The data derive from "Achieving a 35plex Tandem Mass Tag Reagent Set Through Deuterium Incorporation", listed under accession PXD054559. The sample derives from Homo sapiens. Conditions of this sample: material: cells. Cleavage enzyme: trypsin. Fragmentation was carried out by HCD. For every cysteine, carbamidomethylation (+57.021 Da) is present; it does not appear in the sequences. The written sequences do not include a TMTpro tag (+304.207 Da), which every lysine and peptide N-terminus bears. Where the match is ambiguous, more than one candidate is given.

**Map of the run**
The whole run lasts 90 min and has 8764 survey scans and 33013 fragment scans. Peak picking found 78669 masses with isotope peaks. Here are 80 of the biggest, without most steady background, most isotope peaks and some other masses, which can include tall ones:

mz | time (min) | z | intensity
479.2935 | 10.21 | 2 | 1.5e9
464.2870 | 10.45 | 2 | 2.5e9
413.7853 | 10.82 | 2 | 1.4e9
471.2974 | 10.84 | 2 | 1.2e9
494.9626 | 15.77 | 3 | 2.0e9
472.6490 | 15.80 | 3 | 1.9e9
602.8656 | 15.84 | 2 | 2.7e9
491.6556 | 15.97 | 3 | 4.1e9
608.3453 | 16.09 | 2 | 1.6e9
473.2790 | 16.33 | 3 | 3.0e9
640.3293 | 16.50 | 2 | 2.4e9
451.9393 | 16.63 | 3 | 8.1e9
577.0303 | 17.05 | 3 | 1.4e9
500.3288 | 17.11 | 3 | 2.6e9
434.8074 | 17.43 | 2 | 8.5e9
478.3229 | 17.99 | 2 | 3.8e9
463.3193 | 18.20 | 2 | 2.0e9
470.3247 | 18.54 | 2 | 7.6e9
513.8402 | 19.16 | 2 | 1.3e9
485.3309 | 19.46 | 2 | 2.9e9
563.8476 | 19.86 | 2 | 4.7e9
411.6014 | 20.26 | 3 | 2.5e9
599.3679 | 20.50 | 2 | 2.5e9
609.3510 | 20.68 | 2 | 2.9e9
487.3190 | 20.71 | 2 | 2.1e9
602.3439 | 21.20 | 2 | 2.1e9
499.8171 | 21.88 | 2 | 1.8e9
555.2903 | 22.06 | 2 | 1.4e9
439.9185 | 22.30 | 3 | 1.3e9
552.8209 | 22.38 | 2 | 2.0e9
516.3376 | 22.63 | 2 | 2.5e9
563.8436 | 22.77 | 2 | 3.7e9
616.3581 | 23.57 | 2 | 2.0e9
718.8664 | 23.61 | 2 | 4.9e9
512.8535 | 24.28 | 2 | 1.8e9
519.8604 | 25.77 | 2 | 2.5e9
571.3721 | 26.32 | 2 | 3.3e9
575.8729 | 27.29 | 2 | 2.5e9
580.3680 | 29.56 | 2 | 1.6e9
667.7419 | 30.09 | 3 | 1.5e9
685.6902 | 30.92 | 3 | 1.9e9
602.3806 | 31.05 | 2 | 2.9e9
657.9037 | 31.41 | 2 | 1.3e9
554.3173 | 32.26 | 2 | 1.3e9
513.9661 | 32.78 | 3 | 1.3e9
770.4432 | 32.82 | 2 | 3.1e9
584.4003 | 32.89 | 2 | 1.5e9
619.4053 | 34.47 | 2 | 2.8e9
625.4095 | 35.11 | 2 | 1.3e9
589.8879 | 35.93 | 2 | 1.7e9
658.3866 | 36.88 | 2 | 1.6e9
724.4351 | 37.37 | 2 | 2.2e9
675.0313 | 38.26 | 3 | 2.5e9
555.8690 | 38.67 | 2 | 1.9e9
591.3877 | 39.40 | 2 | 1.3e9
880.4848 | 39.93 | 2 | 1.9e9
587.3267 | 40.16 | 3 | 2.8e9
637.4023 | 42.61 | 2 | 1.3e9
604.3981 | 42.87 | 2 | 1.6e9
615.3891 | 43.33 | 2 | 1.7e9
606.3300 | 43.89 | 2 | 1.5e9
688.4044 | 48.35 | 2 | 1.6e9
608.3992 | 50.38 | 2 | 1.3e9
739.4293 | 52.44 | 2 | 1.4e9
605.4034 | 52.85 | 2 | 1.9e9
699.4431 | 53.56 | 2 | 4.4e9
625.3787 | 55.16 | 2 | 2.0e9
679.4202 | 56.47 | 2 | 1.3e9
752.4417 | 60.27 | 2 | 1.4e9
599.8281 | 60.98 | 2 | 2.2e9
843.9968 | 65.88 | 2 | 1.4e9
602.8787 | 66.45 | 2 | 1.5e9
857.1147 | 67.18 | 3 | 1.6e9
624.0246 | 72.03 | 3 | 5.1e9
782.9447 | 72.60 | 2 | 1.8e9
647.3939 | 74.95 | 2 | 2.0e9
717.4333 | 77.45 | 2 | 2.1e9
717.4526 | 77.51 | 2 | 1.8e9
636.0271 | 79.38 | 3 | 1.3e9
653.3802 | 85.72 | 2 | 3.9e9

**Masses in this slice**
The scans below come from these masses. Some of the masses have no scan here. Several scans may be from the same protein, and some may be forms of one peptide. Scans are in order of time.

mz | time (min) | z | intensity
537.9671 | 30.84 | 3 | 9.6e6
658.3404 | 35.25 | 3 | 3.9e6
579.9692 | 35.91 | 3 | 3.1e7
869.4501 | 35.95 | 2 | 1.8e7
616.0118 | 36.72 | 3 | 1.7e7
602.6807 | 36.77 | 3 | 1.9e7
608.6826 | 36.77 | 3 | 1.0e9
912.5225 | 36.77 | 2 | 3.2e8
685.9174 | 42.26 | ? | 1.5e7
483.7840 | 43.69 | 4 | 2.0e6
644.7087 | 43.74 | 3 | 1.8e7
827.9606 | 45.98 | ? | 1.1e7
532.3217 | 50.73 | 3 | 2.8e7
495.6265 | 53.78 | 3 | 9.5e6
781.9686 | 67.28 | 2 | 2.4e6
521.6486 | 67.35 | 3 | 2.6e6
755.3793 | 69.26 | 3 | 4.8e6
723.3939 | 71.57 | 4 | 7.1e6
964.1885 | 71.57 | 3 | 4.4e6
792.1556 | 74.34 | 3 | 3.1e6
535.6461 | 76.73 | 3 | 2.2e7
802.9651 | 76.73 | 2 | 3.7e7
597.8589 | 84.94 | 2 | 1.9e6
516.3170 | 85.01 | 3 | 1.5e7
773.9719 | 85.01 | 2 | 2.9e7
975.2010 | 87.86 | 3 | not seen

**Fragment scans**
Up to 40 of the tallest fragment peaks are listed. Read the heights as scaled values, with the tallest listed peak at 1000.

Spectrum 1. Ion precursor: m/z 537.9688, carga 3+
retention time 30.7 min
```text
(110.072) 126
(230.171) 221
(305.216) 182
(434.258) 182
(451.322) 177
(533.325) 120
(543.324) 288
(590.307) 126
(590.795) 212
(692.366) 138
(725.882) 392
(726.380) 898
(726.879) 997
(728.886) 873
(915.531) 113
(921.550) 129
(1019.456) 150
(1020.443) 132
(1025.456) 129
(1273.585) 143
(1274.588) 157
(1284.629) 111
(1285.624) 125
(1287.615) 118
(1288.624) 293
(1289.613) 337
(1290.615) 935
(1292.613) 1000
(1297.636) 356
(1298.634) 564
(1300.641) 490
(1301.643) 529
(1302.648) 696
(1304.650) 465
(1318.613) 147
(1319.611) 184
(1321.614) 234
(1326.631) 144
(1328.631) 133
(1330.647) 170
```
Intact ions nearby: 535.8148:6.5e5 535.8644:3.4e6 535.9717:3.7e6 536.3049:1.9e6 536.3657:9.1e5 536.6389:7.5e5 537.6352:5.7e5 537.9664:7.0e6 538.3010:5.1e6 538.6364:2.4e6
Assigned peaks: -
Call: none found

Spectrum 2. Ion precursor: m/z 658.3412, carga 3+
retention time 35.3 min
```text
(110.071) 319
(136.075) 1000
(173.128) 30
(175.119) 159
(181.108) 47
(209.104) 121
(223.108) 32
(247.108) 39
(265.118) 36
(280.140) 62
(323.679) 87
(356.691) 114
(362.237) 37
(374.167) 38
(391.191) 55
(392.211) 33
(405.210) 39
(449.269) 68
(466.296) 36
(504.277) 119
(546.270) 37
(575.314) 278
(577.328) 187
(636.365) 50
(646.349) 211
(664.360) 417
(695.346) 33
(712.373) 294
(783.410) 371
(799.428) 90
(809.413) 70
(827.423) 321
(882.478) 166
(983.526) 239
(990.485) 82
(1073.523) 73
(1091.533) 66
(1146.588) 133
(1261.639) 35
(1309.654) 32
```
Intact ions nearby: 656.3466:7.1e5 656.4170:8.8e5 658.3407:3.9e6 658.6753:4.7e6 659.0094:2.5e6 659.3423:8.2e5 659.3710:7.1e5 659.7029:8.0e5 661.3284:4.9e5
Assigned peaks: 110.07 = immonium H, 136.08 = immonium Y, 175.12 = y1, 181.11 = internal AH-CO, 209.10 = internal AH, 247.11 = internal YT-H2O, 265.12 = internal YT, 280.14 = internal AHA, 356.69 = y6 2+, 362.24 = b1, 374.17 = y3-NH3, 391.19 = y3, 392.21 = y7 2+, 449.27 = b2, 504.28 = y4, 575.31 = y5, 577.33 = b3, 636.37 = a4, 646.35 = b4-H2O, 664.36 = b4, 695.35 = y6-NH3, 712.37 = y6, 783.41 = y7, 799.43 = a5, 809.41 = b5-H2O, 827.42 = b5, 882.48 = y8, 983.53 = y9, 990.49 = b6, 1073.52 = b7-H2O, 1091.53 = b7, 1146.59 = y10, 1261.64 = b9, 1309.65 = y11
Call: GSQSYYTVAHAISER
Probability: 0.99
Close rivals: nothing close

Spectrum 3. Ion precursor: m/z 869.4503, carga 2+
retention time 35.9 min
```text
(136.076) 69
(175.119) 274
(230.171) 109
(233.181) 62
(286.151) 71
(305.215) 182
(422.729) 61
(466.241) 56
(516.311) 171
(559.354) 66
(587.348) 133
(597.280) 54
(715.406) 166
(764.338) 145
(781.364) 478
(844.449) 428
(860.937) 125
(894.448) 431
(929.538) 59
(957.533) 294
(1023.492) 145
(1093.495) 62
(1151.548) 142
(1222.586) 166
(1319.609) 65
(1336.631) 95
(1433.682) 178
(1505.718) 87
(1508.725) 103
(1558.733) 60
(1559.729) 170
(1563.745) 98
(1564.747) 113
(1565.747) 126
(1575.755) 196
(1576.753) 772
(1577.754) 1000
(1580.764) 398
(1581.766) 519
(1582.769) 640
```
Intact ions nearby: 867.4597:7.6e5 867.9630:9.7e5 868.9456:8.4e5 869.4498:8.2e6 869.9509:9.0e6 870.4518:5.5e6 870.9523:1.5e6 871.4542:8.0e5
Assigned peaks: 136.08 = immonium Y, 175.12 = y1, 286.15 = y2-NH3, 305.22 = cleaved tag, 466.24 = y3, 516.31 = b2, 559.35 = a3, 587.35 = b3, 597.28 = y4, 715.41 = b4, 764.34 = y6-NH3, 781.36 = y6, 844.45 = b5, 860.94 = prec-NH3 2+, 894.45 = y7, 929.54 = a6, 957.53 = b6, 1023.49 = y8, 1151.55 = y9, 1222.59 = y10, 1319.61 = y11-NH3, 1336.63 = y11
Call: PNAQELPSMYQR
Probability: 0.99
Close rivals: nothing close

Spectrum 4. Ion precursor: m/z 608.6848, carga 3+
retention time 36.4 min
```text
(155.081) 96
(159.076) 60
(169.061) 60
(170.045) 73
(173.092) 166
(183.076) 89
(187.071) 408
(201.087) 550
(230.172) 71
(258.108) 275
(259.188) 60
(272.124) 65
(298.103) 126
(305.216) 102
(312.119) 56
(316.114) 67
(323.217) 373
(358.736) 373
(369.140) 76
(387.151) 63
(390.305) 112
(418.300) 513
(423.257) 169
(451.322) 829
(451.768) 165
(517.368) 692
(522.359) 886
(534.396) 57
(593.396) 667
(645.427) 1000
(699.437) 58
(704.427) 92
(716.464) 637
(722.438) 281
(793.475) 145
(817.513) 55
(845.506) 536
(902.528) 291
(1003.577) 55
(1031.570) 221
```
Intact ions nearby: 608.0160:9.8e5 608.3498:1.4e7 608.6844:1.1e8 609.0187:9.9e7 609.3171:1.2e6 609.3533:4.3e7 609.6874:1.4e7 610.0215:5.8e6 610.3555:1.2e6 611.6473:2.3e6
Assigned peaks: 159.08 = internal EG-CO, 169.06 = internal EG-H2O, 173.09 = internal AE-CO, 183.08 = internal AE-H2O, 187.07 = internal EG, 201.09 = internal AE, 258.11 = internal AEG, 272.12 = internal AEA, 298.10 = internal EGE-H2O, 305.22 = cleaved tag, 316.11 = internal EGE, 387.15 = internal AEGE, 390.31 = a1, 418.30 = b1, 451.32 = y1, 517.37 = b2, 522.36 = y2, 593.40 = y3, 645.43 = b3, 699.44 = b4-NH3, 704.43 = y4-H2O, 716.46 = b4, 722.44 = y4, 793.48 = y5, 817.51 = a5, 845.51 = b5, 902.53 = b6, 1003.58 = a7, 1031.57 = b7
Call: IVQAEGEAEAAK
Probability: 0.99
Close rivals: nothing close

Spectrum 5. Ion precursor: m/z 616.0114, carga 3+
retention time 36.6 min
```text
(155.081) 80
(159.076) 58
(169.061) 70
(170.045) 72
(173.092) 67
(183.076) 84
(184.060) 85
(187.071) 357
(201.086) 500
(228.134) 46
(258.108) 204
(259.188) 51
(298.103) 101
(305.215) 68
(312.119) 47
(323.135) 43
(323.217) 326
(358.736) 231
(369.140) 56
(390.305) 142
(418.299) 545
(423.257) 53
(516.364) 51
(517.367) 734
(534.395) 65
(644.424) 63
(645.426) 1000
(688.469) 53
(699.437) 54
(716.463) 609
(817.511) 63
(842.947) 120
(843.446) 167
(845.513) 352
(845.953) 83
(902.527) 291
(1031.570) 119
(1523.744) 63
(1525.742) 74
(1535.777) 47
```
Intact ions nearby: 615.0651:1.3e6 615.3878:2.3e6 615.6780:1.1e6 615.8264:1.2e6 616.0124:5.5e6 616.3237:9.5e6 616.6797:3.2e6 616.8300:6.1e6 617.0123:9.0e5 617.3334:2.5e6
Relative to scan 4, the neutral mass is about 21.98 Da heavier. Recurring here: that scan's b1, b2, b3, b4, b5, b6 and b7.
Assigned peaks: 159.08 = internal EG-CO, 169.06 = internal EG-H2O, 173.09 = internal AE-CO, 183.08 = internal AE-H2O, 187.07 = internal EG, 201.09 = internal AE, 228.13 = internal VQ, 258.11 = internal AEG, 305.22 = cleaved tag, 390.31 = a1, 418.30 = b1, 517.37 = b2, 645.43 = b3, 688.47 = a4, 699.44 = b4-NH3, 716.46 = b4, 817.51 = a5, 845.51 = b5, 902.53 = b6, 1031.57 = b7
Call: IVQAEGEAEAAK + a sodium ion in place of a proton (+21.982 Da) (site open)
Probability: 0.90
Close rivals: nothing close

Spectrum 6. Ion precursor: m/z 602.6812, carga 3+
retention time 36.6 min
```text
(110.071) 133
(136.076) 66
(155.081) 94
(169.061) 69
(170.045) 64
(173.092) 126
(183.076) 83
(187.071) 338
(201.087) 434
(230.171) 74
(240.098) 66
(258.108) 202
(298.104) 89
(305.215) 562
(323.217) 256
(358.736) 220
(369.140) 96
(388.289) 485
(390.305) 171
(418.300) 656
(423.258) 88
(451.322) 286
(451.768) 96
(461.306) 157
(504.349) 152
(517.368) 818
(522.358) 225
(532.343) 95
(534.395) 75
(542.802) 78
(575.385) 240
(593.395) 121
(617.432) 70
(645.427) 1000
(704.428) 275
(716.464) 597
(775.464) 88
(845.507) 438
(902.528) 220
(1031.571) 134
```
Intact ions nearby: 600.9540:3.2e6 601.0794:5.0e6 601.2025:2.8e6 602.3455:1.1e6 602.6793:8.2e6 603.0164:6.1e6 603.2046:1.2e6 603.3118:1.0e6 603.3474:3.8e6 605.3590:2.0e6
Compared with scan 4, the neutral mass is about 18.01 Da lighter. The peaks in common include that scan's b3, b4, b5, b6, b7, y1, y2 and y3. Shifted by that mass: that scan's y4 to 704.43, y5 to 775.46.
Assigned peaks: 155.08 = internal AE[Dehydrated]-CO, 169.06 = internal EG-H2O, 173.09 = internal AE-CO, 183.08 = internal AE[Dehydrated], 187.07 = internal EG, 201.09 = internal AE, 240.10 = internal AEG-H2O, 258.11 = internal AEG, 305.22 = cleaved tag, 369.14 = internal GEAE[Dehydrated], 390.31 = a1, 418.30 = b1, 451.32 = y1, 504.35 = y2-H2O, 517.37 = b2, 522.36 = y2, 575.39 = y3-H2O, 593.40 = y3, 617.43 = a3, 645.43 = b3, 704.43 = y4, 716.46 = b4, 775.46 = y5, 845.51 = b5, 902.53 = b6, 1031.57 = b7
Call: IVQAEGEAE[Dehydrated]AAK
Probability: 0.85
Close rivals: anything else (prob. 0.15)

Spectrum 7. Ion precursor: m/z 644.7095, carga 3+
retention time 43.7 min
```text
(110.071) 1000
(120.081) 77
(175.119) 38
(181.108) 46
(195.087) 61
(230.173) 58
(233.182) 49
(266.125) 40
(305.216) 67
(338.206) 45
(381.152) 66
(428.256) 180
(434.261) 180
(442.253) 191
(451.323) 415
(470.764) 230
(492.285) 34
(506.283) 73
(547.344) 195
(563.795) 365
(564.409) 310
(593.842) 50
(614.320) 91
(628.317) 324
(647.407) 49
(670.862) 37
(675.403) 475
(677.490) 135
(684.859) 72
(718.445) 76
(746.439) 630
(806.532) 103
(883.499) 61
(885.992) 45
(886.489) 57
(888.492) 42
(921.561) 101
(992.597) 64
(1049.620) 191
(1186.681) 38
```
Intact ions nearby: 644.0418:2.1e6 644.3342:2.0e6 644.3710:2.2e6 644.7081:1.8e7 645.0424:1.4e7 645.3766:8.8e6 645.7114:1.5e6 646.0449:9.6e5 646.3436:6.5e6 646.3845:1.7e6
Assigned peaks: 110.07 = immonium H, 195.09 = internal HG, 266.13 = internal AHG, 305.22 = cleaved tag, 381.15 = internal HGAD, 434.26 = b1, 442.25 = b5 2+, 451.32 = y1, 470.76 = b6 2+, 506.28 = b7 2+, 547.34 = b2, 563.80 = b8 2+, 564.41 = y2, 593.84 = y8 2+, 628.32 = b9 2+, 647.41 = a3, 675.40 = b3, 677.49 = y3, 684.86 = b10 2+, 718.45 = a4, 746.44 = b4, 806.53 = y4, 883.50 = b5, 921.56 = y5, 992.60 = y6, 1049.62 = y7, 1186.68 = y8
Call: ELQAHGADELLK
Probability: 0.99
Close rivals: nothing close

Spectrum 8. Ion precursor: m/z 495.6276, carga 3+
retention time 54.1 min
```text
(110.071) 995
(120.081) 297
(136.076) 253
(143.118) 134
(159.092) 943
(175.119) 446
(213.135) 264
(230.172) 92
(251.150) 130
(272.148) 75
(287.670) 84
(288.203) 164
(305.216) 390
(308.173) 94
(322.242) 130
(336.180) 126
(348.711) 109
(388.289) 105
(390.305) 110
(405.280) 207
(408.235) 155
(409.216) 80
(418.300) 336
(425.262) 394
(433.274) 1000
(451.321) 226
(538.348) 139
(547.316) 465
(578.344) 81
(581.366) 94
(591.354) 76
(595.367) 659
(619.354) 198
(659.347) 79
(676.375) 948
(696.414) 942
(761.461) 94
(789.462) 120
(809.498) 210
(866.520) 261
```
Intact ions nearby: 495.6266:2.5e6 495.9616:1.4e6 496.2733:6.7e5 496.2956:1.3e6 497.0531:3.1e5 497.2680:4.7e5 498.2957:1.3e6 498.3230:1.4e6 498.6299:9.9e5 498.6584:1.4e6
Assigned peaks: 110.07 = immonium H, 159.09 = immonium W, 175.12 = y1, 213.14 = y3 2+, 251.15 = internal IH, 288.20 = y2, 305.22 = cleaved tag, 308.17 = internal GIH, 348.71 = y6 2+, 405.28 = a1, 408.24 = y3-NH3, 409.22 = internal TGIH, 425.26 = y3, 433.27 = b1, 538.35 = y4, 578.34 = y5-NH3, 591.35 = a2, 595.37 = y5, 619.35 = b2, 659.35 = b3-NH3, 676.38 = b3, 696.41 = y6, 761.46 = a4, 789.46 = b4, 809.50 = y7, 866.52 = y8
Call: QWGLTGIHLR
Probability: 0.99
Close rivals: nothing close

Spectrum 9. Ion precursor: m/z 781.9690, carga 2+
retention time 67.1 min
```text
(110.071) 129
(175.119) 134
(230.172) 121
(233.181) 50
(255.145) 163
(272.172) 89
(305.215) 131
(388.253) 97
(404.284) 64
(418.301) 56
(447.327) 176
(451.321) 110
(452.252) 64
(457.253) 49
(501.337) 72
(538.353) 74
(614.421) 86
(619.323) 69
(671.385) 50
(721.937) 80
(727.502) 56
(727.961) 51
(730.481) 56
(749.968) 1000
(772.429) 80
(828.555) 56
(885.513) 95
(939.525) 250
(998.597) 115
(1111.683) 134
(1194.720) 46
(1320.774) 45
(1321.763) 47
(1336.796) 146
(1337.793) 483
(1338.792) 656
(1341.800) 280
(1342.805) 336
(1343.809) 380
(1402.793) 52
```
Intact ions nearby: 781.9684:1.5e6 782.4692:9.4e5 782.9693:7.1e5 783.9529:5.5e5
Assigned peaks: 175.12 = y1, 255.15 = y2-NH3, 272.17 = y2, 305.22 = cleaved tag, 452.25 = b1, 457.25 = y4, 501.34 = b2-CH4SO, 614.42 = b3-CH4SO, 671.39 = y6, 727.50 = b4-CH4SO, 749.97 = prec-CH4SO 2+, 772.43 = y7, 828.56 = b5-CH4SO, 885.51 = y8, 998.60 = y9, 1111.68 = y10
Call: M[Oxidation]ILLTLTGQPR
Probability: 0.99
Close rivals: nothing close

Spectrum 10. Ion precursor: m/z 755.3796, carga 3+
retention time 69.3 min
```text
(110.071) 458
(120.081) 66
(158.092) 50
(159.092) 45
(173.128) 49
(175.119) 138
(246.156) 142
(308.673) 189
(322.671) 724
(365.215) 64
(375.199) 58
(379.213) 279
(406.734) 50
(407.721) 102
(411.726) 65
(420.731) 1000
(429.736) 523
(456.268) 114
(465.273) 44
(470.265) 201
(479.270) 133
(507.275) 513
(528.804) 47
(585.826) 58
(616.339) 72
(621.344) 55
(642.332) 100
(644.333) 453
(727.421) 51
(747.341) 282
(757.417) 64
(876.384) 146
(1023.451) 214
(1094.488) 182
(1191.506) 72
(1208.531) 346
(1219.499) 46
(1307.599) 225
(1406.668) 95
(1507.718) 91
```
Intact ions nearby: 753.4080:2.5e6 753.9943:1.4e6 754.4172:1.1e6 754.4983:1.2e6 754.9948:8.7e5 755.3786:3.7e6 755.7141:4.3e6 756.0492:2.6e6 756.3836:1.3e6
Assigned peaks: 110.07 = immonium H, 120.08 = immonium F, 158.09 = y1-NH3, 159.09 = immonium W, 175.12 = y1, 246.16 = y2, 322.67 = b3 2+, 375.20 = y3, 379.21 = b4 2+, 420.73 = b5-H2O 2+, 429.74 = b5 2+, 470.27 = b6-H2O 2+, 479.27 = b6 2+, 507.28 = b2, 528.80 = b7 2+, 585.83 = b8 2+, 616.34 = a3, 621.34 = b9 2+, 644.33 = b3, 747.34 = y6, 757.42 = b4, 876.38 = y7, 1023.45 = y8, 1094.49 = y9, 1191.51 = y10-NH3, 1208.53 = y10, 1307.60 = y11, 1406.67 = y12, 1507.72 = y13
Call: SDHLTVVNAFEGWEEAR
Probability: 0.99
Close rivals: nothing close

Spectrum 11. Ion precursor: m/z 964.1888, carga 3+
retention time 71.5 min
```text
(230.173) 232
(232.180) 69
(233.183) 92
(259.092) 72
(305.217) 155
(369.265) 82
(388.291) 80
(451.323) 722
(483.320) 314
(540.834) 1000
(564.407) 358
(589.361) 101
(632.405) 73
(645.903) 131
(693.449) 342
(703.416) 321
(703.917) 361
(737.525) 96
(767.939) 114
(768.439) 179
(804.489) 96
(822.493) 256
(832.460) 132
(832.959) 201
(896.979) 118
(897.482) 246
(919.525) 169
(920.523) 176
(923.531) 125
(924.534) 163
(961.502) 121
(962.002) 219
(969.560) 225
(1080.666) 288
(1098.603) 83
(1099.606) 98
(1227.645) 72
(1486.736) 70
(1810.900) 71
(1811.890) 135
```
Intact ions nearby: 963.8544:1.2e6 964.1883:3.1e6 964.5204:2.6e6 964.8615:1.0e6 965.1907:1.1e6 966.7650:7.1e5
Assigned peaks: 259.09 = internal EE, 305.22 = cleaved tag, 369.27 = b1 2+, 451.32 = y1, 483.32 = b3 2+, 540.83 = b4 2+, 564.41 = y2, 589.36 = b5 2+, 645.90 = b6 2+, 693.45 = y3, 703.42 = b7 2+, 703.92 = b7 2+ 13C, 737.53 = b1, 767.94 = b8 2+, 768.44 = b8 2+ 13C, 804.49 = y4-H2O, 822.49 = y4, 832.46 = b9 2+, 832.96 = b9 2+ 13C, 896.98 = b10 2+, 897.48 = b10 2+ 13C, 961.50 = b11 2+, 962.00 = b11 2+ 13C, 969.56 = y5, 1080.67 = b4, 1098.60 = y6, 1099.61 = y6 13C, 1227.65 = y7, 1810.90 = y12, 1811.89 = y12 13C
Call: KIDDPIDEEEEFEELK
Probability: 0.99
Close rivals: nothing close

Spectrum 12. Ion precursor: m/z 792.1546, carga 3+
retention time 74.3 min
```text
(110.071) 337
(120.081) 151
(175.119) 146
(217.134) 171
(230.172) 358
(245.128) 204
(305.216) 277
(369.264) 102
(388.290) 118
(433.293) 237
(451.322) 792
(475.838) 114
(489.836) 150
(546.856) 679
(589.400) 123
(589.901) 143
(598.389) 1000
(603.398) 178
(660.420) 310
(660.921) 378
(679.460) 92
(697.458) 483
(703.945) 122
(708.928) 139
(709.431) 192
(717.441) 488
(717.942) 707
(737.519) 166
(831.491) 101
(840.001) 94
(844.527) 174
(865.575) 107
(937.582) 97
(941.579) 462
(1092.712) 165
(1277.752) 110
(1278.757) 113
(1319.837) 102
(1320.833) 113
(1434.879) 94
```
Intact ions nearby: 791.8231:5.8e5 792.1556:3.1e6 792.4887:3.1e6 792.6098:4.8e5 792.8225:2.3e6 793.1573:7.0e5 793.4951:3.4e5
Assigned peaks: 120.08 = immonium F, 217.13 = internal PF-CO, 245.13 = internal PF, 305.22 = cleaved tag, 369.26 = b1 2+, 433.29 = b2 2+, 451.32 = y1, 489.84 = b3 2+, 546.86 = b4 2+, 598.39 = y2, 603.40 = b5 2+, 660.42 = b6 2+, 660.92 = b6 2+ 13C, 697.46 = y3, 708.93 = b7-NH3 2+, 709.43 = b7-NH3 2+ 13C, 717.44 = b7 2+, 717.94 = b7 2+ 13C, 737.52 = b1, 844.53 = y4, 865.58 = b2, 941.58 = y5, 1092.71 = b4, 1319.84 = b6, 1320.83 = b6 13C
Call: KQININNPFVFK
Probability: 0.99
Close rivals: nothing close

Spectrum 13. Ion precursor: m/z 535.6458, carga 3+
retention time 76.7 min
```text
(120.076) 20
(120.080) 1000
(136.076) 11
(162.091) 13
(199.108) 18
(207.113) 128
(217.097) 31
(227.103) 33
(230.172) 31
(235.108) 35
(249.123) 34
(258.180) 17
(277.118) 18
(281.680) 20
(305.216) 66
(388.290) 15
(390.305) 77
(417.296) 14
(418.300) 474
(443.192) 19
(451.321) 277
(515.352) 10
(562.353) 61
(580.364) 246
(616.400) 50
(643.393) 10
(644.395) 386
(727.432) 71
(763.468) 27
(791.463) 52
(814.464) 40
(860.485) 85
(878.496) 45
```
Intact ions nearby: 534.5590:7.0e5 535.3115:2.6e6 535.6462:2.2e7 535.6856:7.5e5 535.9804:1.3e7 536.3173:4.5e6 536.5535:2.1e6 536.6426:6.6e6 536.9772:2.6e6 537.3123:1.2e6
Assigned peaks: 120.08 = immonium F, 199.11 = internal PE-CO, 207.11 = internal FS-CO, 217.10 = internal FS-H2O, 227.10 = internal PE, 235.11 = internal FS, 249.12 = internal EF-CO, 277.12 = internal EF, 281.68 = y2-H2O 2+, 305.22 = cleaved tag, 390.31 = a1, 418.30 = b1, 451.32 = y1, 515.35 = b2, 562.35 = y2-H2O, 580.36 = y2, 616.40 = a3, 644.40 = b3, 727.43 = y3, 763.47 = a4, 791.46 = b4, 814.46 = y4, 860.49 = b5-H2O, 878.50 = b5
Call: LPEFSFEK
Probability: 0.99
Close rivals: nothing close

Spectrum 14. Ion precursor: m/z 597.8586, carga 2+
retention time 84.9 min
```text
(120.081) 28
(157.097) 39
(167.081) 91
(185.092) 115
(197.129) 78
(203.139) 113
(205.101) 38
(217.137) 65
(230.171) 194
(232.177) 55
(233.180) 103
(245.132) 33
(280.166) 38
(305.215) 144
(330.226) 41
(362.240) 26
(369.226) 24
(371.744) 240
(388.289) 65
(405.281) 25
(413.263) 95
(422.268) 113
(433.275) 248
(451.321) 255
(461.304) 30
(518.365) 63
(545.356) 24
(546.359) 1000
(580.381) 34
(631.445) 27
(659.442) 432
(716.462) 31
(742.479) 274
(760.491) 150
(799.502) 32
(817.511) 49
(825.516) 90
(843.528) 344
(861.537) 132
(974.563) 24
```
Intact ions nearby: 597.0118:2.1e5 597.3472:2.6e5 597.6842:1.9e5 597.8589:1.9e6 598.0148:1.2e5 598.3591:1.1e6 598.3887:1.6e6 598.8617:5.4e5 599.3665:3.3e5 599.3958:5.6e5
Assigned peaks: 203.14 = y2, 217.14 = internal ML-CO, 245.13 = internal ML, 305.22 = cleaved tag, 362.24 = b1, 405.28 = a2, 433.28 = b2, 518.37 = a3, 546.36 = b3, 631.45 = a4, 659.44 = b4, 742.48 = b5-H2O, 760.49 = b5, 843.53 = b6-H2O, 861.54 = b6, 974.56 = b7-H2O
Call: GAILTTMLA
Probability: 0.99
Close rivals: nothing close

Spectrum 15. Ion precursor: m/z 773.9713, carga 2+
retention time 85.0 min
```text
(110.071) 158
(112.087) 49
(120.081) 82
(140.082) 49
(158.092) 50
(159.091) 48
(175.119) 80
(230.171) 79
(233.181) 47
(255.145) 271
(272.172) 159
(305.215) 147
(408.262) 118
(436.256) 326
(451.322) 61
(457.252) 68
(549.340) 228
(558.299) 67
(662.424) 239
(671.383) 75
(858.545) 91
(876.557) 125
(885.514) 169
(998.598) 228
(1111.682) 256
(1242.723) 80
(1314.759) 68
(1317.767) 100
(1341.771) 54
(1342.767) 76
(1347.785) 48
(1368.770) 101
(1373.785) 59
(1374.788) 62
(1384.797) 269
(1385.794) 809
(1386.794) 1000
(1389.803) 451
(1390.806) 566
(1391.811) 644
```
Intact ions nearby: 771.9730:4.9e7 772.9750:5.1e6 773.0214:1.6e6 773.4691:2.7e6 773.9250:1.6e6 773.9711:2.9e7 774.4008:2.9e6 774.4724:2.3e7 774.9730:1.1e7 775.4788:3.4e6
Relative to scan 9, this peptide measures about 16.00 Da lighter. Shared peaks include that scan's y1, y2, y4, y6, y8, y9 and y10. Moved by the same mass: that scan's b1 to 436.26.
Assigned peaks: 112.09 = immonium R-NH3, 158.09 = y1-NH3, 175.12 = y1, 255.15 = y2-NH3, 272.17 = y2, 305.22 = cleaved tag, 408.26 = a1, 436.26 = b1, 457.25 = y4, 549.34 = b2, 558.30 = y5, 662.42 = b3, 671.38 = y6, 858.55 = b5-H2O, 876.56 = b5, 885.51 = y8, 998.60 = y9, 1111.68 = y10
Call: MILLTLTGQPR
Probability: 0.99
Close rivals: nothing close

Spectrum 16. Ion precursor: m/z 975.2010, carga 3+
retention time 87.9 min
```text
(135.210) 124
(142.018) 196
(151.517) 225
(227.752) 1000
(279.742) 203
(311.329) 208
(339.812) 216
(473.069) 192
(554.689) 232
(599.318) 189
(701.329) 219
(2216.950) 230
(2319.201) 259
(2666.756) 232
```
Assigned peaks: -
Call: no reliable match

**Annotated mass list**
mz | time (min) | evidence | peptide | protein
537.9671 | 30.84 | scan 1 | unknown | -
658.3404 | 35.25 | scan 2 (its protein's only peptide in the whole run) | GSQSYYTVAHAISER | SMARCA2 (rests on one peptide)
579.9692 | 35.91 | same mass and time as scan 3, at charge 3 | PNAQELPSMYQR | PHB2
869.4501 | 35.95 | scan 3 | PNAQELPSMYQR | PHB2
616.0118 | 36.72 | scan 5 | IVQAEGEAEAAK with a sodium ion in place of a proton (+21.982 Da); the site is not settled | PHB2
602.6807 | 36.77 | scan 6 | IVQAEGEAE[Dehydrated]AAK | PHB2
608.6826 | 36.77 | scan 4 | IVQAEGEAEAAK | PHB2
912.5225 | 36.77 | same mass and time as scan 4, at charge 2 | IVQAEGEAEAAK | PHB2
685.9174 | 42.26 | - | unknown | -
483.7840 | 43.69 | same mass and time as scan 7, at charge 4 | ELQAHGADELLK | ARPC2
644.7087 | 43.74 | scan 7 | ELQAHGADELLK | ARPC2
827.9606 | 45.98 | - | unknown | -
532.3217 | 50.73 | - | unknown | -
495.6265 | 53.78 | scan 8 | QWGLTGIHLR | CHD1L
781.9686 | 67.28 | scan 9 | M[Oxidation]ILLTLTGQPR | MT-ND5
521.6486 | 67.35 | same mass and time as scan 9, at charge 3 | M[Oxidation]ILLTLTGQPR | MT-ND5
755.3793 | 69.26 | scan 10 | SDHLTVVNAFEGWEEAR | DHX36
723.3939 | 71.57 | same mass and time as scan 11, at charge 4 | KIDDPIDEEEEFEELK | PHIP
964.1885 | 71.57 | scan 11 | KIDDPIDEEEEFEELK | PHIP
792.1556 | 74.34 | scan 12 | KQININNPFVFK | CPSF3
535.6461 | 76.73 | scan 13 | LPEFSFEK | LNPK
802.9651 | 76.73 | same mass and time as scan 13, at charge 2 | LPEFSFEK | LNPK
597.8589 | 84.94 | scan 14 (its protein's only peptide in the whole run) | GAILTTMLA | CAMK2B (or a close relative) (rests on one peptide)
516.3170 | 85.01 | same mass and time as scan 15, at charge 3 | MILLTLTGQPR | MT-ND5
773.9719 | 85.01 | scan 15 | MILLTLTGQPR | MT-ND5
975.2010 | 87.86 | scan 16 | unknown | -

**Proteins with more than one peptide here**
- Scans 3, 4, 5 and 6: 2 peptides of Prohibitin-2 (PHB2, Q99623). These scans cover residues 112-123 and 225-236 of its 299 residues.